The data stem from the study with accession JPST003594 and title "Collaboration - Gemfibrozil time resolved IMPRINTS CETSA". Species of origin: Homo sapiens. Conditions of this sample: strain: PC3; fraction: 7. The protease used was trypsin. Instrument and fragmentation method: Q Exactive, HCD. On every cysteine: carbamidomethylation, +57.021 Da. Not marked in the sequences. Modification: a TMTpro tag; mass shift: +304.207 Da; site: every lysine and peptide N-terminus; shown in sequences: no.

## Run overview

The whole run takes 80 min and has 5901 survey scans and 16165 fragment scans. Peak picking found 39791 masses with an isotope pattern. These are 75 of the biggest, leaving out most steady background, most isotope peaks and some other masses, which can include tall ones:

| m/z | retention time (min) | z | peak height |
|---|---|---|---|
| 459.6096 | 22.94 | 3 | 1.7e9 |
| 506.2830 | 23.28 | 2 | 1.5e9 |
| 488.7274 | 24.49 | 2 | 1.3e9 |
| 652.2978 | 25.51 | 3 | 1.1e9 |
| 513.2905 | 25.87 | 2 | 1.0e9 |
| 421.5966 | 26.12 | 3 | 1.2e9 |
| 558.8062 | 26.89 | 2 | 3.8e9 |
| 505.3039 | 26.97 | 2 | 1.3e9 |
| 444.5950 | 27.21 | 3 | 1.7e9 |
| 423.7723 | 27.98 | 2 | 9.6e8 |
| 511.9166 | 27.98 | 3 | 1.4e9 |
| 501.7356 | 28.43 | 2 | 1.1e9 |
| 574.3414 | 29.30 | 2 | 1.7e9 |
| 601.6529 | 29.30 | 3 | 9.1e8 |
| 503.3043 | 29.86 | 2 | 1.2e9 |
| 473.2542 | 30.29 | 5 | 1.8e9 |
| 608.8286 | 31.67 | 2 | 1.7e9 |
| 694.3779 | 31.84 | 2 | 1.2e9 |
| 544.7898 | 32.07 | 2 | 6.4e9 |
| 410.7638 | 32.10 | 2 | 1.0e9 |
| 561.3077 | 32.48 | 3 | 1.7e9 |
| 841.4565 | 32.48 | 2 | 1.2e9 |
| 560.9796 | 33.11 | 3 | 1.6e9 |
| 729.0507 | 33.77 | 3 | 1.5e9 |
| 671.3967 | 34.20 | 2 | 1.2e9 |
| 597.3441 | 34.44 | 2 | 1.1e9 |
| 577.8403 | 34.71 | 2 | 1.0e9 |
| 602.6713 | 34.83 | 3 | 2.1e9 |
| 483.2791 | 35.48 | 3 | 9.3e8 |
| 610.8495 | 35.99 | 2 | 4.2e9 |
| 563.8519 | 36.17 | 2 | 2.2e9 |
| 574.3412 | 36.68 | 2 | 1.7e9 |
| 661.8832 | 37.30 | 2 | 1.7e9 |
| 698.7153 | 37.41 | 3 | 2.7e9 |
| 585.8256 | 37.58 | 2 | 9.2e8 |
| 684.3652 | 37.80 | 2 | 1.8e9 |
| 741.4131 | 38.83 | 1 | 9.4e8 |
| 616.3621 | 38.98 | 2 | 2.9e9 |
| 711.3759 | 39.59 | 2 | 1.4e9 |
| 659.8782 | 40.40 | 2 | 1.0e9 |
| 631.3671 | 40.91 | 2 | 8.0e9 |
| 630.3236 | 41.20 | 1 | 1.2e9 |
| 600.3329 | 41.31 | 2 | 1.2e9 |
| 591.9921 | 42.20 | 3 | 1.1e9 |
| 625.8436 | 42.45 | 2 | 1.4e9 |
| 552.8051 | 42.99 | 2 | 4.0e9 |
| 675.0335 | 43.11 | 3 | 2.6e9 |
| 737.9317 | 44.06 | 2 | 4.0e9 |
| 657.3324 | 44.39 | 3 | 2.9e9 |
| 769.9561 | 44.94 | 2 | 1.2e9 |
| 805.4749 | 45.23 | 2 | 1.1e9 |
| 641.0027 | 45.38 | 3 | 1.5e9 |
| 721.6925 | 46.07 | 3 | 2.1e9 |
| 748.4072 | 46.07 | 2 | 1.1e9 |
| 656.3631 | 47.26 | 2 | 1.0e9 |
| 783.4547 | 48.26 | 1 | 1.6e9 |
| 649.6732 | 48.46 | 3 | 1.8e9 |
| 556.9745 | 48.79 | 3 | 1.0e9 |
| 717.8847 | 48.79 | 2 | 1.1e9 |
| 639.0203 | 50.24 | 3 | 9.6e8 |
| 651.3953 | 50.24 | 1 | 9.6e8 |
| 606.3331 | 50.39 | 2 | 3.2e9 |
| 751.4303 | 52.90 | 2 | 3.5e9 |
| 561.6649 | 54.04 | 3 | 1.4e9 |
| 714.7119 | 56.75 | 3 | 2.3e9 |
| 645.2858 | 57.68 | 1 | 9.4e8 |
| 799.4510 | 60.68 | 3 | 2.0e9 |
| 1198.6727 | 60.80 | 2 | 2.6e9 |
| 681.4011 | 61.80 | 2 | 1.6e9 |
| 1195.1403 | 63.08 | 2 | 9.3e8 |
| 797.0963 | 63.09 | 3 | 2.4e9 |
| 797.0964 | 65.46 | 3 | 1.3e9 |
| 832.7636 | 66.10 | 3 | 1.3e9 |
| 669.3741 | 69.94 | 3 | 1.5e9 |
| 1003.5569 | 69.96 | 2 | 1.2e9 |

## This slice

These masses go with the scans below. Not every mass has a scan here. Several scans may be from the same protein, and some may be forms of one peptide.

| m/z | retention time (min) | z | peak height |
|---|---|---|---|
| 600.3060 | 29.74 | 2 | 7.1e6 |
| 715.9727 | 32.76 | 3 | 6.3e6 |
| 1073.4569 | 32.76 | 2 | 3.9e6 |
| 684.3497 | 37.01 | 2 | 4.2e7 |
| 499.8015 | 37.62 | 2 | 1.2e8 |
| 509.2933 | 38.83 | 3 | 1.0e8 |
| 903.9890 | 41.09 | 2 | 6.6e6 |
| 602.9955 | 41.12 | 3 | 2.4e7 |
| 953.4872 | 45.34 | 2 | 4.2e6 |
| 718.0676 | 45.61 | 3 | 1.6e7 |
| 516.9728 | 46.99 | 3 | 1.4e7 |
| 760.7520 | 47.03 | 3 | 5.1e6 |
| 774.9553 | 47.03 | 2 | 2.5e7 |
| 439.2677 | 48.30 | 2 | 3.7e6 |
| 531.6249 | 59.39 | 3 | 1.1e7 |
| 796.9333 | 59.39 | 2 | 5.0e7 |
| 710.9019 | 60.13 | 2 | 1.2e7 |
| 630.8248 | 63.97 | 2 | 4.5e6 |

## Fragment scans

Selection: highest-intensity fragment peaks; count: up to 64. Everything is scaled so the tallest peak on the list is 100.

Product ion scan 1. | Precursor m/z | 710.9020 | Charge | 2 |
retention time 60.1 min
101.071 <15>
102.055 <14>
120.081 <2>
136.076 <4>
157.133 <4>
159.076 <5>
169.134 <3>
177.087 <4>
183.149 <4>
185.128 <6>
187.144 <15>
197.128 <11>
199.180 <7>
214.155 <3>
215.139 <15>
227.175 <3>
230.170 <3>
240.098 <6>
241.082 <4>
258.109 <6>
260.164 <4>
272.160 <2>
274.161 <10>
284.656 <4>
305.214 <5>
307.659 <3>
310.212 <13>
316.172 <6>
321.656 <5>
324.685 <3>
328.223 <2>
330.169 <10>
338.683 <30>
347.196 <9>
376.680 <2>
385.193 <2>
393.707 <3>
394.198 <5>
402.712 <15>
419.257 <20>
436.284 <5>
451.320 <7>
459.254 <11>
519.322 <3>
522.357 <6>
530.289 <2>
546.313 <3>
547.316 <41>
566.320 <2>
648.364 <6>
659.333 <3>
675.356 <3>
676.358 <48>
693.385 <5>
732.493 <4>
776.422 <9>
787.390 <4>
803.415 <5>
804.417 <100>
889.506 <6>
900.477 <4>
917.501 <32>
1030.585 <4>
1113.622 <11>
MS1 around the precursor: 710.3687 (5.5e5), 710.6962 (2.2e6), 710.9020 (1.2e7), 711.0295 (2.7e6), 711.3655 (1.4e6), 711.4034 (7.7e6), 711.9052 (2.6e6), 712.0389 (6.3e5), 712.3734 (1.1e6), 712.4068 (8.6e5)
Candidates, best first:
#1 NQEQLLTLAS 99%
Protein: Heme-binding protein 2 (HEBP2, Q9Y5Z4)
Explained peaks:
101.071: imm(Q)
102.055: imm(E)
157.133: int LA-CO
159.076: y(2)-H2O
177.087: y(2)
185.128: int LA
187.144: int LT-CO
197.128: int LT-H2O
199.180: int LL-CO
215.139: int LT
227.175: int LL
240.098: int QE-H2O
258.109: int QE
272.160: y(3)-H2O
305.214: whole tag
310.212: int LLT-H2O
328.223: int LLT
419.257: b(1)
519.322: a(2)
530.289: b(2)-NH3
547.316: b(2)
648.364: a(3)
659.333: b(3)-NH3
676.358: b(3)
776.422: a(4)
787.390: b(4)-NH3
804.417: b(4)
889.506: a(5)
900.477: b(5)-NH3
917.501: b(5)
1030.585: b(6)
1113.622: b(7)-H2O

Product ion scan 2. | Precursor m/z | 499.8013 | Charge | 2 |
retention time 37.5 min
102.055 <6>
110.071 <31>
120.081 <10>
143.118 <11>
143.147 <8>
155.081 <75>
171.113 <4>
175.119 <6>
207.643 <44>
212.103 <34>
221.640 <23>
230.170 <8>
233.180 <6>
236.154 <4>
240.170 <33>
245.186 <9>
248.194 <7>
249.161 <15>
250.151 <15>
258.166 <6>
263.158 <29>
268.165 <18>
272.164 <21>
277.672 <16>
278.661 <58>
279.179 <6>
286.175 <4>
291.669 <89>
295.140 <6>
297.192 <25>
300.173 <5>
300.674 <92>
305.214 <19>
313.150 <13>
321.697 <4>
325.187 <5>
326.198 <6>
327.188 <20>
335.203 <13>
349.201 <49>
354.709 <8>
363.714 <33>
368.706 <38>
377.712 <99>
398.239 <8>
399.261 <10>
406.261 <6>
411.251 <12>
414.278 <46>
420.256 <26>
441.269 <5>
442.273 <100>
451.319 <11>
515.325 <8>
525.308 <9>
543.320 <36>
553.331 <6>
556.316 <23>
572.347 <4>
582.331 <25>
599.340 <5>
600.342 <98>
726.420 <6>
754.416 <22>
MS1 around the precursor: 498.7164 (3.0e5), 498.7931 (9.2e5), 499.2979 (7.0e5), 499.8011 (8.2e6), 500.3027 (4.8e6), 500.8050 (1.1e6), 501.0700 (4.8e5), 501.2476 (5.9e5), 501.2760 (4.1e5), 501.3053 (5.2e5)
Candidates, best first:
#1 HTGPGIL 60%
#2 HTGPGLL 30%
The sequence fits with Ile and with Leu.
Protein: Peptidyl-prolyl cis-trans isomerase A (PPIA, P62937) (or a close relative)
Explained peaks under the best match:
110.071: imm(H)
212.103: int GPG
245.186: y(2)
268.165: int PGI
305.214: whole tag
313.150: int TGPG
325.187: int GPGI
349.201: b(4)++
368.706: b(5)-H2O++
377.712: b(5)++
399.261: y(4)
414.278: a(1)
442.273: b(1)
515.325: a(2)
525.308: b(2)-H2O
543.320: b(2)
572.347: a(3)
582.331: b(3)-H2O
600.342: b(3)
726.420: a(5)
754.416: b(5)

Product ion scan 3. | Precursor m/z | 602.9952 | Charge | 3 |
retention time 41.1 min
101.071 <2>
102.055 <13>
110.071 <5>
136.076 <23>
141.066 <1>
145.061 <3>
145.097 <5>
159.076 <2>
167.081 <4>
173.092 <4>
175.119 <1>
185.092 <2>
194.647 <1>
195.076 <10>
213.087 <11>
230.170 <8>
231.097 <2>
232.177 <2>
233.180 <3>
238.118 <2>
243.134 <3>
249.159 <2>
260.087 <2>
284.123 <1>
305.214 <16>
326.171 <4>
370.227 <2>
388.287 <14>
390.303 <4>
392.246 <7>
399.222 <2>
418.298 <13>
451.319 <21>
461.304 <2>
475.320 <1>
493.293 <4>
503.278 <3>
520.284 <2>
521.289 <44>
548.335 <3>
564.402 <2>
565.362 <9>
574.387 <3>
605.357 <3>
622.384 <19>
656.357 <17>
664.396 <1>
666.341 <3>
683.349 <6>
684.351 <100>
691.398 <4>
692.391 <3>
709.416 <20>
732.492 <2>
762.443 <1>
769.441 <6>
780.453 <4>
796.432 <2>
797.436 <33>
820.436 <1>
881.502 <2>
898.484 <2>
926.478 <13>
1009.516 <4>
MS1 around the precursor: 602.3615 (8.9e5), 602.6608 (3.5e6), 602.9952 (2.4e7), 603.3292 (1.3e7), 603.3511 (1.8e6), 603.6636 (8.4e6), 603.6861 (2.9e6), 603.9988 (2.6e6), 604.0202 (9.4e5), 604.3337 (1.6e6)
Candidates, best first:
#1 SEYIETASGNK 99%
Protein: Dynactin subunit 5 (DCTN5, Q9BTE1)
Explained peaks:
102.055: imm(E)
136.076: imm(Y)
141.066: int AS-H2O
145.061: int SG
145.097: int TA-CO
159.076: int AS
173.092: int TA
213.087: int ET-H2O
231.097: int ET
243.134: int IE
305.214: whole tag
392.246: b(1)
451.319: y(1)
493.293: a(2)
503.278: b(2)-H2O
521.289: b(2)
548.335: y(2)-NH3
565.362: y(2)
605.357: y(3)-NH3
622.384: y(3)
656.357: a(3)
666.341: b(3)-H2O
684.351: b(3)
692.391: y(4)-NH3
709.416: y(4)
762.443: y(5)-H2O
769.441: a(4)
780.453: y(5)
797.436: b(4)
881.502: y(6)
898.484: a(5)
926.478: b(5)
1009.516: b(6)-H2O

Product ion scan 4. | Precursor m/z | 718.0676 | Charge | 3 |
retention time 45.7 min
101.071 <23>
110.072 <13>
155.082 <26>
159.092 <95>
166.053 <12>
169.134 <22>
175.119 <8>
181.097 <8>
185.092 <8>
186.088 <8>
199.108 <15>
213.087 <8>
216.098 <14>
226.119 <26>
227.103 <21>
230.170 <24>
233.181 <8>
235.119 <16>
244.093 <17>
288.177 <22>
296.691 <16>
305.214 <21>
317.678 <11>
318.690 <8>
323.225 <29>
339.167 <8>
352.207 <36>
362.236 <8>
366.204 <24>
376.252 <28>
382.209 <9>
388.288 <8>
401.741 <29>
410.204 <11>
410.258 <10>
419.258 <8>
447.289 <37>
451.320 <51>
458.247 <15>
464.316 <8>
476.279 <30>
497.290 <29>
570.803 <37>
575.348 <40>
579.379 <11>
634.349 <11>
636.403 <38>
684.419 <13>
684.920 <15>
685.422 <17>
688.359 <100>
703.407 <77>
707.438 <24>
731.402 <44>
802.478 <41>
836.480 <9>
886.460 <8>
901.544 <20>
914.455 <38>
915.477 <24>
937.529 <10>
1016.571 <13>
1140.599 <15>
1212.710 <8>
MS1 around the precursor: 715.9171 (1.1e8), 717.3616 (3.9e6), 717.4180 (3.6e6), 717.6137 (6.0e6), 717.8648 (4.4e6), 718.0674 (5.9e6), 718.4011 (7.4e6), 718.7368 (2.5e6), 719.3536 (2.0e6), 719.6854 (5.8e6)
Candidates, best first:
#1 AAQQVVDQATEAGQK 99%
Protein: Adipogenesis regulatory factor (ADIRF, Q15847)
Explained peaks:
101.071: imm(Q)
305.214: whole tag
376.252: b(1)
447.289: b(2)
451.320: y(1)
575.348: b(3)
579.379: y(2)
636.403: y(3)
703.407: b(4)
707.438: y(4)
802.478: b(5)
836.480: y(5)
901.544: b(6)
937.529: y(6)
1016.571: b(7)

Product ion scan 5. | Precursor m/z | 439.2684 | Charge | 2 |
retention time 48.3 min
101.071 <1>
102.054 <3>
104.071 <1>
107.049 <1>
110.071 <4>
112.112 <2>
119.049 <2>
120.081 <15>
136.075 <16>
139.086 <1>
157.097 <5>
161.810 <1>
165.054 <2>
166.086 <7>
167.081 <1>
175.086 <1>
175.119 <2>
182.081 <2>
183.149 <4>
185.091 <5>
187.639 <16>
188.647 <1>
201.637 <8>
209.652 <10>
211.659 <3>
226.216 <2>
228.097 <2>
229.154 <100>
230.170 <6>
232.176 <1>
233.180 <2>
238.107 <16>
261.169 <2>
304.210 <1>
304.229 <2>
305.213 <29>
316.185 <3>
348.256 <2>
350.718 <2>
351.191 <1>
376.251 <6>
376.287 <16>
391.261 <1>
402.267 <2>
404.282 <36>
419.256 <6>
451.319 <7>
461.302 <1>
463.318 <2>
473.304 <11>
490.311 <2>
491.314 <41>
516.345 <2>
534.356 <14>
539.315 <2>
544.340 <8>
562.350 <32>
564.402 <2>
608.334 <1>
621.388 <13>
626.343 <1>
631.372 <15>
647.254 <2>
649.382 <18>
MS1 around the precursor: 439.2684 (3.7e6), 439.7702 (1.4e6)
Candidates, best first: no peptide assigned

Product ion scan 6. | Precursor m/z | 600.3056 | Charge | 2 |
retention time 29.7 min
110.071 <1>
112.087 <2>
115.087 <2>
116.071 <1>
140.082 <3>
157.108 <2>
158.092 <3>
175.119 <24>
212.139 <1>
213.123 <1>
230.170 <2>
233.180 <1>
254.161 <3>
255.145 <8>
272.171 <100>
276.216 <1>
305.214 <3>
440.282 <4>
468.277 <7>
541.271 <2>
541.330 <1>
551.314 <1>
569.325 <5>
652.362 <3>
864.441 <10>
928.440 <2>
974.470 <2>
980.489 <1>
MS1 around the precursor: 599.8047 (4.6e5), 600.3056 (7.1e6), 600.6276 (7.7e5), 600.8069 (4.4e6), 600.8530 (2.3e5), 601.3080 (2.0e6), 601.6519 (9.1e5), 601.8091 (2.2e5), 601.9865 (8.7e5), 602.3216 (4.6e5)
Candidates, best first:
#1 YTM(+15.99)PDPR 98%
Protein: Aspartate--tRNA ligase, cytoplasmic (DARS1, P14868)
Explained peaks:
112.087: imm(R-NH3)
157.108: y(1)-H2O
158.092: y(1)-NH3
175.119: y(1)
254.161: y(2)-H2O
255.145: y(2)-NH3
272.171: y(2)
305.214: whole tag
440.282: a(1)
468.277: b(1)
541.330: a(2)
551.314: b(2)-H2O
569.325: b(2)
652.362: b(3)-CH4SO
864.441: b(5)-CH4SO
928.440: b(5)

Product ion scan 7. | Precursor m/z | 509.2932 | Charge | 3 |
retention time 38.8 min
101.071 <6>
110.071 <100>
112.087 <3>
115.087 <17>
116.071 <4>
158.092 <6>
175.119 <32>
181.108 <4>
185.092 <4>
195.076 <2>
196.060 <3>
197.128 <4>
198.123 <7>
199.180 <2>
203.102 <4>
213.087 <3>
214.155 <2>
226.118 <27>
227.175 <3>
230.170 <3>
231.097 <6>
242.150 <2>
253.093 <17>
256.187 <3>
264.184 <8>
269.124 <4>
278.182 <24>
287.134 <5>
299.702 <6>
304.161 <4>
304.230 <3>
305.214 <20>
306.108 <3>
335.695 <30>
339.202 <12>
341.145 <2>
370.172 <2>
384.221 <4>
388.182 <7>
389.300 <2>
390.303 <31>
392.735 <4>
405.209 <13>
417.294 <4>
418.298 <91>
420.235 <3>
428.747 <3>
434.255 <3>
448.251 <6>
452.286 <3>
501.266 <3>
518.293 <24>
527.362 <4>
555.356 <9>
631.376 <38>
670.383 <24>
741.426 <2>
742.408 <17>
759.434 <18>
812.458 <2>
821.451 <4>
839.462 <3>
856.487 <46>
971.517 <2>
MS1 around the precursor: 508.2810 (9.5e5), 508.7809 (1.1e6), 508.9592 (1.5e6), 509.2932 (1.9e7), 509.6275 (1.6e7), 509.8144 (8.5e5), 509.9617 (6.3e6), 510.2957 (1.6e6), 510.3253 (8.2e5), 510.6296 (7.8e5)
Candidates, best first:
#1 IHDPQLLTER 99%
Protein: Aspartate--tRNA ligase, cytoplasmic (DARS1, P14868)
Explained peaks:
101.071: imm(Q)
110.071: imm(H)
112.087: imm(R-NH3)
158.092: y(1)-NH3
175.119: y(1)
185.092: int DP-CO
198.123: int PQ-CO
199.180: int LL-CO
203.102: int TE-CO
213.087: int DP
214.155: int QL-CO
226.118: int PQ
227.175: int LL
231.097: int TE
242.150: int QL
253.093: int HD
278.182: b(2)++
287.134: y(2)-NH3
304.161: y(2)
305.214: whole tag
335.695: b(3)++
339.202: int PQL
341.145: int DPQ
384.221: b(4)++
388.182: y(3)-NH3
390.303: a(1)
405.209: y(3)
418.298: b(1)
420.235: y(7)-NH3++
428.747: y(7)++
448.251: b(5)++
452.286: int PQLL
501.266: y(4)-NH3
518.293: y(4)
527.362: a(2)
555.356: b(2)
631.376: y(5)
670.383: b(3)
741.426: y(6)-H2O
742.408: y(6)-NH3
759.434: y(6)
839.462: y(7)-NH3
856.487: y(7)
971.517: y(8)

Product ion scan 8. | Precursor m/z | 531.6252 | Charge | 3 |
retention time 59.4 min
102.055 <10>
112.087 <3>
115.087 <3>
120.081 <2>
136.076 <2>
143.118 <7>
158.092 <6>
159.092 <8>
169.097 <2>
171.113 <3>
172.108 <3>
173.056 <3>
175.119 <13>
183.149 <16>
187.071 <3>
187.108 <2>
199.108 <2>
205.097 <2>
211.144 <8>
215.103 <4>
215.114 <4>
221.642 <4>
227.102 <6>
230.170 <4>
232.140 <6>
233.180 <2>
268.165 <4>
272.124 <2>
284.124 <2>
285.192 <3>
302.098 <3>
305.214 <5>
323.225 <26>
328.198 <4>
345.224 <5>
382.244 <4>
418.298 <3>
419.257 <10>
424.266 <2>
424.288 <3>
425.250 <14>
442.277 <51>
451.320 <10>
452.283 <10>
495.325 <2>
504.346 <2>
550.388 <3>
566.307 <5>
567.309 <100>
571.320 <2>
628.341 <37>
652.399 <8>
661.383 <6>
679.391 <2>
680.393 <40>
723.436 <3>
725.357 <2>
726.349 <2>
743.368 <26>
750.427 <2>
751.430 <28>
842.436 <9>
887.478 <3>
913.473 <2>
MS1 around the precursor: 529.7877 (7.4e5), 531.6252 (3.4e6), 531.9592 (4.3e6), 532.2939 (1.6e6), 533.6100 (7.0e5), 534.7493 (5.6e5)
Candidates, best first:
#1 FDIAVDGEPLGR 99%
Protein: Peptidyl-prolyl cis-trans isomerase A (PPIA, P62937)
Explained peaks:
102.055: imm(E)
112.087: imm(R-NH3)
120.081: imm(F)
143.118: int AV-CO
158.092: y(1)-NH3
171.113: int AV
173.056: int DG
175.119: y(1)
183.149: int PL-CO
187.071: int GE
187.108: int VD-CO
199.108: int EP-CO
211.144: int PL
215.103: int VD
215.114: y(2)-NH3
221.642: y(4)++
227.102: int EP
232.140: y(2)
268.165: int PLG
272.124: int VDG
284.124: int GEP
302.098: int DGE
305.214: whole tag
328.198: y(3)-NH3
345.224: y(3)
424.266: y(4)-H2O
424.288: a(1)
425.250: y(4)-NH3
442.277: y(4)
452.283: b(1)
567.309: b(2)
571.320: y(5)
628.341: y(6)
652.399: a(3)
680.393: b(3)
723.436: a(4)
725.357: y(7)-H2O
743.368: y(7)
751.430: b(4)
842.436: y(8)
913.473: y(9)

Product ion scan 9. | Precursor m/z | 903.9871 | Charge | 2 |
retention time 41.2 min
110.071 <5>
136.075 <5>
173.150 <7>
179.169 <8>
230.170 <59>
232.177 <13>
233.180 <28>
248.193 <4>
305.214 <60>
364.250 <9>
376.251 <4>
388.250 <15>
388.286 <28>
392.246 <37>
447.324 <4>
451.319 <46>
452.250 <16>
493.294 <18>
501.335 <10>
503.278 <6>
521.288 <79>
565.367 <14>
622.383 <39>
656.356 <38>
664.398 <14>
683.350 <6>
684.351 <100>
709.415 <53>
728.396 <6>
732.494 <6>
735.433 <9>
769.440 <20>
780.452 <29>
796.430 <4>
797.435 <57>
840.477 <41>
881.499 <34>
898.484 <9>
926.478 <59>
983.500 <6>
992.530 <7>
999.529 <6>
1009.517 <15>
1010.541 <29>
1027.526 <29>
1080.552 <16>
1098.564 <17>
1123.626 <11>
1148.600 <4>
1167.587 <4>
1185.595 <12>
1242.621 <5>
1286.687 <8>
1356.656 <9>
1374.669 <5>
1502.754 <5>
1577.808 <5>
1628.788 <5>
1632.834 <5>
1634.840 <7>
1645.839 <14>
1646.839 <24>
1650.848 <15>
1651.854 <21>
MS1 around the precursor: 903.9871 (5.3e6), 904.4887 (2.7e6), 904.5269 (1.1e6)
The same neutral mass as scan 3, at another charge and at about the same time. The peaks in common include scan 3's b(4), b(5), y(1), y(2), y(3), y(4), y(5) and y(6).
Candidates, best first:
#1 SEYIETASGNK 99%
Protein: Dynactin subunit 5 (DCTN5, Q9BTE1)
Explained peaks:
136.075: imm(Y)
305.214: whole tag
364.250: a(1)
392.246: b(1)
451.319: y(1)
493.294: a(2)
503.278: b(2)-H2O
521.288: b(2)
565.367: y(2)
622.383: y(3)
656.356: a(3)
684.351: b(3)
709.415: y(4)
769.440: a(4)
780.452: y(5)
797.435: b(4)
881.499: y(6)
898.484: a(5)
926.478: b(5)
992.530: y(7)-H2O
999.529: a(6)
1009.517: b(6)-H2O
1010.541: y(7)
1027.526: b(6)
1080.552: b(7)-H2O
1098.564: b(7)
1123.626: y(8)
1167.587: b(8)-H2O
1185.595: b(8)
1242.621: b(9)
1286.687: y(9)
1356.656: b(10)

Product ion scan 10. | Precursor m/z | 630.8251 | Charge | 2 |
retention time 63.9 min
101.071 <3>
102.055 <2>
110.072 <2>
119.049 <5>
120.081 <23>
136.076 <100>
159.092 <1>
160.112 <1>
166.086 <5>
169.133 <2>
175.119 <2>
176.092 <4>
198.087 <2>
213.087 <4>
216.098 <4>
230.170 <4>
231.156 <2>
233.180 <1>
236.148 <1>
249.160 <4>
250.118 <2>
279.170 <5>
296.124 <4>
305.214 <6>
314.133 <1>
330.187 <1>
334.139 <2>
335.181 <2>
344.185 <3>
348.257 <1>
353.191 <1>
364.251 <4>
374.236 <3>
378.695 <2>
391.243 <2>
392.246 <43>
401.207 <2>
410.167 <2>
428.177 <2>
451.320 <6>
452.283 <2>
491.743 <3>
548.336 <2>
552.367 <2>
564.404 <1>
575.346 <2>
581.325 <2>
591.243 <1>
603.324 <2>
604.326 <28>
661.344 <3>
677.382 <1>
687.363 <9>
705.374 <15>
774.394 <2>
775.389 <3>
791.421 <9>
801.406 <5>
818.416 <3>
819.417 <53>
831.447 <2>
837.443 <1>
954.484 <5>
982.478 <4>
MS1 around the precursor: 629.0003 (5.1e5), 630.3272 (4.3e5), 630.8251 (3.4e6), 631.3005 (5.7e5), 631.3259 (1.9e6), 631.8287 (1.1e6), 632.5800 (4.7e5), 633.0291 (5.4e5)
Candidates, best first:
#1 SPDTNYLF 99%
Protein: Serine/threonine-protein phosphatase 2A catalytic subunit alpha isoform (PPP2CA, P67775) (or a close relative)
Explained peaks:
120.081: imm(F)
136.076: imm(Y)
166.086: y(1)
198.087: int TN-H2O
213.087: int PD
216.098: int TN
279.170: y(2)
296.124: int PDT-H2O
305.214: whole tag
314.133: int PDT
364.251: a(1)
392.246: b(1)
428.177: int PDTN
591.243: int PDTNY
604.326: b(3)
677.382: a(4)
687.363: b(4)-H2O
705.374: b(4)
791.421: a(5)
801.406: b(5)-H2O
819.417: b(5)
954.484: a(6)
982.478: b(6)

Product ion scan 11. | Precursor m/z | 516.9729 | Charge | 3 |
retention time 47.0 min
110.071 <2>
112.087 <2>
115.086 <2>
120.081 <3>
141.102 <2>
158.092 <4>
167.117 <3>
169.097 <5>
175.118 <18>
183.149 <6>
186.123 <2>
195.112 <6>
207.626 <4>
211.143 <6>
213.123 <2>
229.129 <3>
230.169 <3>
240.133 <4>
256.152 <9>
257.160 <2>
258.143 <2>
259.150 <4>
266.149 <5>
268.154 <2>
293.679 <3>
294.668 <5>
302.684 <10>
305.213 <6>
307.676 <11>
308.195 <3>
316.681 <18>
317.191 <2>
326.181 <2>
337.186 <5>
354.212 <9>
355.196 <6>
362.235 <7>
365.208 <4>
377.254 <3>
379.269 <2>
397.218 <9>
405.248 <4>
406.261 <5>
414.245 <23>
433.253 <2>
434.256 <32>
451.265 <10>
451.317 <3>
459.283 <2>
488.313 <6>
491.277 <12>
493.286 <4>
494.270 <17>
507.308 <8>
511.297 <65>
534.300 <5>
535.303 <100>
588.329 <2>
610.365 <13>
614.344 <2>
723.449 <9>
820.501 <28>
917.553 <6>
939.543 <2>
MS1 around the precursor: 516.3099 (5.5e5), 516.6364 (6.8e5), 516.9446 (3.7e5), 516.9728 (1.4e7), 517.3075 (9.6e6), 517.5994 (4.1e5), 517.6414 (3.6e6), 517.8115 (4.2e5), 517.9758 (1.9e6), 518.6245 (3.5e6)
Candidates, best first:
#1 ETPPPLVPPAAR 99%
Protein: Methylosome protein WDR77 (WDR77, Q9BQA1)
Explained peaks:
112.087: imm(R-NH3)
141.102: int PA-CO
158.092: y(1)-NH3
167.117: int PP-CO
169.097: int PA
175.118: y(1)
183.149: int PL-CO
195.112: int PP
207.626: y(4)++
211.143: int PL
229.129: y(2)-NH3
240.133: int PAA
256.152: y(5)++
266.149: int PPA
305.213: whole tag
308.195: int PPL
317.191: y(3)
337.186: int PPAA
397.218: y(4)-NH3
405.248: int PPPL
406.261: a(1)
414.245: y(4)
434.256: b(1)
459.283: y(9)++
494.270: y(5)-NH3
507.308: a(2)
511.297: y(5)
535.303: b(2)
610.365: y(6)
614.344: b(3)-H2O
723.449: y(7)
820.501: y(8)
917.553: y(9)
939.543: b(6)

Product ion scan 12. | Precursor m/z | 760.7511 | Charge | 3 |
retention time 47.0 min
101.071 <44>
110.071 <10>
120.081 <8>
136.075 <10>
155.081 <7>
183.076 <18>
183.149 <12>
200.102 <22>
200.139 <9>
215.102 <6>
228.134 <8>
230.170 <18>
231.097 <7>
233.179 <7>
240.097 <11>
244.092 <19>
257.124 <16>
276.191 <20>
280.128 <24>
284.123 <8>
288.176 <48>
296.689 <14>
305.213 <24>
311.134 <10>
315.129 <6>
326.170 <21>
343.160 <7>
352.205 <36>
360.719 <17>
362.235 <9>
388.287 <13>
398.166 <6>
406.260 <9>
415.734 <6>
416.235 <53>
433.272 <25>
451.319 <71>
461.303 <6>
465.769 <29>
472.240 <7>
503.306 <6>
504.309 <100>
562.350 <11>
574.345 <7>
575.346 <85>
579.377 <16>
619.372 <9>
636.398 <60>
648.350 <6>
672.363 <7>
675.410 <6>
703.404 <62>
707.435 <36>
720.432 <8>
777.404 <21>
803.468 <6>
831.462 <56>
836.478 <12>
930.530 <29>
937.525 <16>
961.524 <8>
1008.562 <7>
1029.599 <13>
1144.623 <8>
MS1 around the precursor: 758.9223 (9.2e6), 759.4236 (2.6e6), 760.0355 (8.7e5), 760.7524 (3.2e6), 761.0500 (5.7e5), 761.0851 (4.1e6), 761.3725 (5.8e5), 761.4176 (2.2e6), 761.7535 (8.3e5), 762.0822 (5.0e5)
Against scan 4, the neutral mass is about 128.05 Da heavier. The peaks in common include that scan's y(1), y(2), y(3), y(4), y(5) and y(6). Moved by the same mass: that scan's b(1) to 504.309 (b(3) here), b(2) to 575.346 (b(4) here), b(3) to 703.404 (b(5) here), b(4) to 831.462 (b(6) here), b(5) to 930.530 (b(7) here).
Candidates, best first:
#1 GAAAQQVVDQATEAGQK 99%
Protein: Adipogenesis regulatory factor (ADIRF, Q15847)
Explained peaks:
101.071: imm(Q)
200.102: int AQ
200.139: int QV-CO
215.102: int VD
228.134: int QV
231.097: int TE
244.092: int DQ
257.124: int QQ
305.213: whole tag
315.129: int DQA
343.160: int VDQ
362.235: b(1)
433.272: b(2)
451.319: y(1)
504.309: b(3)
562.350: y(2)-NH3
575.346: b(4)
579.377: y(2)
619.372: y(3)-NH3
636.398: y(3)
675.410: a(5)
703.404: b(5)
707.435: y(4)
803.468: a(6)
831.462: b(6)
836.478: y(5)
930.530: b(7)
937.525: y(6)
1008.562: y(7)
1029.599: b(8)
1144.623: b(9)

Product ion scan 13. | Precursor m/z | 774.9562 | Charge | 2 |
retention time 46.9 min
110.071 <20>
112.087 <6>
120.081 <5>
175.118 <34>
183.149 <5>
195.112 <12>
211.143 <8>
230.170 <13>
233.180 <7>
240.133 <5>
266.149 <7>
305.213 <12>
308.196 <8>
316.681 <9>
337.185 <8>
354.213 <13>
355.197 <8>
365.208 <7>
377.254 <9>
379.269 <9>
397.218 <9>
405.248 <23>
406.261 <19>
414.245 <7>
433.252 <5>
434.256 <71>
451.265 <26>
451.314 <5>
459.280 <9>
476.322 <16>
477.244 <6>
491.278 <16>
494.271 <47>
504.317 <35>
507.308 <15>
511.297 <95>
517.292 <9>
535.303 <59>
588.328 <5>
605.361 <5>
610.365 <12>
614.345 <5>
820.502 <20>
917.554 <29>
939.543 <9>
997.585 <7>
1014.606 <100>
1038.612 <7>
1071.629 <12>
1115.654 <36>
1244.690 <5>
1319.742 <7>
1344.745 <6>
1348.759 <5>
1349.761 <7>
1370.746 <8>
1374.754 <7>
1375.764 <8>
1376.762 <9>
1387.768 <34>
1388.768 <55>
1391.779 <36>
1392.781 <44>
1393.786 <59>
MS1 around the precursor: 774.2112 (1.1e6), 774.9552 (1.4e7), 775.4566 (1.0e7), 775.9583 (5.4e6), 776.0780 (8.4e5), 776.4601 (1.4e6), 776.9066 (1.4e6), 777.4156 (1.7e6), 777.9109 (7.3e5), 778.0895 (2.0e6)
The same neutral mass as scan 11, at another charge and at about the same time. Recurring here: scan 11's b(6), y(1), y(4), y(5), y(6), y(8), y(9) and y(9)++.
Candidates, best first:
#1 ETPPPLVPPAAR 99%
Protein: Methylosome protein WDR77 (WDR77, Q9BQA1)
Explained peaks:
112.087: imm(R-NH3)
175.118: y(1)
183.149: int PL-CO
195.112: int PP
211.143: int PL
240.133: int PAA
266.149: int PPA
305.213: whole tag
308.196: int PPL
337.185: int PPAA
397.218: y(4)-NH3
405.248: int PPPL
406.261: a(1)
414.245: y(4)
434.256: b(1)
459.280: y(9)++
494.271: y(5)-NH3
504.317: int PPPLV
507.308: a(2)
511.297: y(5)
517.292: b(2)-H2O
535.303: b(2)
610.365: y(6)
614.345: b(3)-H2O
820.502: y(8)
917.554: y(9)
939.543: b(6)
997.585: y(10)-NH3
1014.606: y(10)
1038.612: b(7)
1115.654: y(11)

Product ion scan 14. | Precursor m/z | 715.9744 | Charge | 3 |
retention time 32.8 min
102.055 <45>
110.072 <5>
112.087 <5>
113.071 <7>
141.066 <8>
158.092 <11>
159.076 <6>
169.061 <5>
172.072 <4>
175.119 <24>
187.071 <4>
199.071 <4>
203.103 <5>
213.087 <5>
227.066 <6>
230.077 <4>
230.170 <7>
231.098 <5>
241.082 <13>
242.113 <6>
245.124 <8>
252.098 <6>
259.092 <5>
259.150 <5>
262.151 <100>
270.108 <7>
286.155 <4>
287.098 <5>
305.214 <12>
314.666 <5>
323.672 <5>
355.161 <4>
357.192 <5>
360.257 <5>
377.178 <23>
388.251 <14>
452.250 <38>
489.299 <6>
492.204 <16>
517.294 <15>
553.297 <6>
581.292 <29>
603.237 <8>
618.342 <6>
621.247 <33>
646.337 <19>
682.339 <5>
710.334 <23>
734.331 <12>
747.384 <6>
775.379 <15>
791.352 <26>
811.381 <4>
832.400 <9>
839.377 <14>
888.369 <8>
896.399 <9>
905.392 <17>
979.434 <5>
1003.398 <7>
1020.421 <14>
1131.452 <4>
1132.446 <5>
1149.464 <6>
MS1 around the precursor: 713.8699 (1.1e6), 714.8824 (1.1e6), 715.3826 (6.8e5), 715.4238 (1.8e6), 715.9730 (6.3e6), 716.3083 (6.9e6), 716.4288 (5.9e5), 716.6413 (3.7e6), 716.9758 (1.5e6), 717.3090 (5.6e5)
Candidates, best first:
#1 M(+15.99)EEEGTEDNGLEDDSR 99%
Protein: Scaffold attachment factor B2 (SAFB2, Q14151)
Explained peaks:
102.055: imm(E)
112.087: imm(R-NH3)
141.066: int GT-H2O
158.092: y(1)-NH3
159.076: int GT
169.061: int EG-H2O
172.072: int NG
175.119: y(1)
187.071: int EG
203.103: int TE-CO
213.087: int TE-H2O
230.077: int DN
231.098: int TE
241.082: int EE-H2O
245.124: y(2)-NH3
259.092: int EE
262.151: y(2)
287.098: int DNG
305.214: whole tag
377.178: y(3)
452.250: b(1)
492.204: y(4)
517.294: b(2)-CH4SO
553.297: a(2)
581.292: b(2)
603.237: y(5)-H2O
621.247: y(5)
646.337: b(3)-CH4SO
682.339: a(3)
710.334: b(3)
734.331: y(6)
775.379: b(4)-CH4SO
791.352: y(7)
811.381: a(4)
832.400: b(5)-CH4SO
839.377: b(4)
888.369: y(8)-NH3
896.399: b(5)
905.392: y(8)
979.434: b(6)-H2O
1003.398: y(9)-NH3
1020.421: y(9)
1131.452: y(10)-H2O
1132.446: y(10)-NH3
1149.464: y(10)

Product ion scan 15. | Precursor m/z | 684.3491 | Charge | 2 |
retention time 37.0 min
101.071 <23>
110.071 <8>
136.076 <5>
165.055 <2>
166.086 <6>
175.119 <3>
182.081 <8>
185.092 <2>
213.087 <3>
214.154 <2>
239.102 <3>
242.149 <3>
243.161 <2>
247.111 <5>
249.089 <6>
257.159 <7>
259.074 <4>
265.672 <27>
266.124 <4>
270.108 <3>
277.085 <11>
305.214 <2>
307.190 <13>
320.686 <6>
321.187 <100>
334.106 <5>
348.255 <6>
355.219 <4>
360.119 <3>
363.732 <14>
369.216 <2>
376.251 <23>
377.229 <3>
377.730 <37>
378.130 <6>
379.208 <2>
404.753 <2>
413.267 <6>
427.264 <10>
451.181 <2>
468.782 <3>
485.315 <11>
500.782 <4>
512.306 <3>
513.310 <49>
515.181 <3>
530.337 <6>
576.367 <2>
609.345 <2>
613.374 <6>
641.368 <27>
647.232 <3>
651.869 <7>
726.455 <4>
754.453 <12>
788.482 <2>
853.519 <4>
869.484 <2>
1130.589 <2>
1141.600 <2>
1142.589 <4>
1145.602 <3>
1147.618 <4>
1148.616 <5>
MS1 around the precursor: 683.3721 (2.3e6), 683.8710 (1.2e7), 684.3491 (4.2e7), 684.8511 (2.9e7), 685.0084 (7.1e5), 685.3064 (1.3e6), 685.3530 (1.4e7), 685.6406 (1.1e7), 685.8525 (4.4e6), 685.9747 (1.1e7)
Candidates, best first:
#1 AHQLVM(+15.99)EGY 99%
Protein: Serine/threonine-protein phosphatase 2A catalytic subunit alpha isoform (PPP2CA, P67775) (or a close relative)
Explained peaks:
101.071: imm(Q)
110.071: imm(H)
136.076: imm(Y)
182.081: y(1)
239.102: y(2)
305.214: whole tag
334.106: int M(+15.99)EG
348.255: a(1)
369.216: b(4)-NH3++
376.251: b(1)
377.730: b(4)++
379.208: int HQL
427.264: b(5)++
451.181: y(4)-CH4SO
485.315: a(2)
500.782: b(6)++
513.310: b(2)
515.181: y(4)
613.374: a(3)
641.368: b(3)
726.455: a(4)
754.453: b(4)
853.519: b(5)

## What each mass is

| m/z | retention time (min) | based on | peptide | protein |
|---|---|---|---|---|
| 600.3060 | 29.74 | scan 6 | YTM(+15.99)PDPR | DARS1 |
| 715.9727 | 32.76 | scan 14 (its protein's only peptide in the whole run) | M(+15.99)EEEGTEDNGLEDDSR | SAFB2 (rests on one peptide) |
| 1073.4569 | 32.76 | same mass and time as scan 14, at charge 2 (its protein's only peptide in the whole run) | M(+15.99)EEEGTEDNGLEDDSR | SAFB2 (rests on one peptide) |
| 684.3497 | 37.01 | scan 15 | AHQLVM(+15.99)EGY | PPP2CA (or a close relative) |
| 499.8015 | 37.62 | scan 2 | HTGPGIL (I or L uncertain) | PPIA (or a close relative) |
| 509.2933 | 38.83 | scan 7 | IHDPQLLTER | DARS1 |
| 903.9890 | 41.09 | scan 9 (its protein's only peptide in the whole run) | SEYIETASGNK | DCTN5 (rests on one peptide) |
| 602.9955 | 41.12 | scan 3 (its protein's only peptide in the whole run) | SEYIETASGNK | DCTN5 (rests on one peptide) |
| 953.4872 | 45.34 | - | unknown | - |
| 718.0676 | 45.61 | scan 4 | AAQQVVDQATEAGQK | ADIRF |
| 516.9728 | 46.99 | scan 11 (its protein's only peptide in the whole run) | ETPPPLVPPAAR | WDR77 (rests on one peptide) |
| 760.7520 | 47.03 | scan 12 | GAAAQQVVDQATEAGQK | ADIRF |
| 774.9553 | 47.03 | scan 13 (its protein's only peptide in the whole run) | ETPPPLVPPAAR | WDR77 (rests on one peptide) |
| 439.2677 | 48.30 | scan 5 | unknown | - |
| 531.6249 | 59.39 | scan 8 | FDIAVDGEPLGR | PPIA |
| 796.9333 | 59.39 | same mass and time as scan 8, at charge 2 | FDIAVDGEPLGR | PPIA |
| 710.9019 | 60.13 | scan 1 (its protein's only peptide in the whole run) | NQEQLLTLAS | HEBP2 (rests on one peptide) |
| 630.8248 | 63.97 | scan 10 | SPDTNYLF | PPP2CA (or a close relative) |

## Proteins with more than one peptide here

- Scans 2 and 8: 2 peptides of Peptidyl-prolyl cis-trans isomerase A (PPIA, P62937). These scans cover residues 8-19 and 92-98 of its 165 residues. 1 of the peptides could also come from a close relative.
- Scans 4 and 12: 2 peptides of Adipogenesis regulatory factor (ADIRF, Q15847). These scans cover residues 25-41 of its 76 residues.
- Scans 6 and 7: 2 peptides of Aspartate--tRNA ligase, cytoplasmic (DARS1, P14868). These scans cover residues 402-408 and 432-441 of its 501 residues.
- Scans 10 and 15: 2 peptides of Serine/threonine-protein phosphatase 2A catalytic subunit alpha isoform (PPP2CA, P67775). These scans cover residues 75-82 and 240-248 of its 309 residues. Each could also come from a close relative.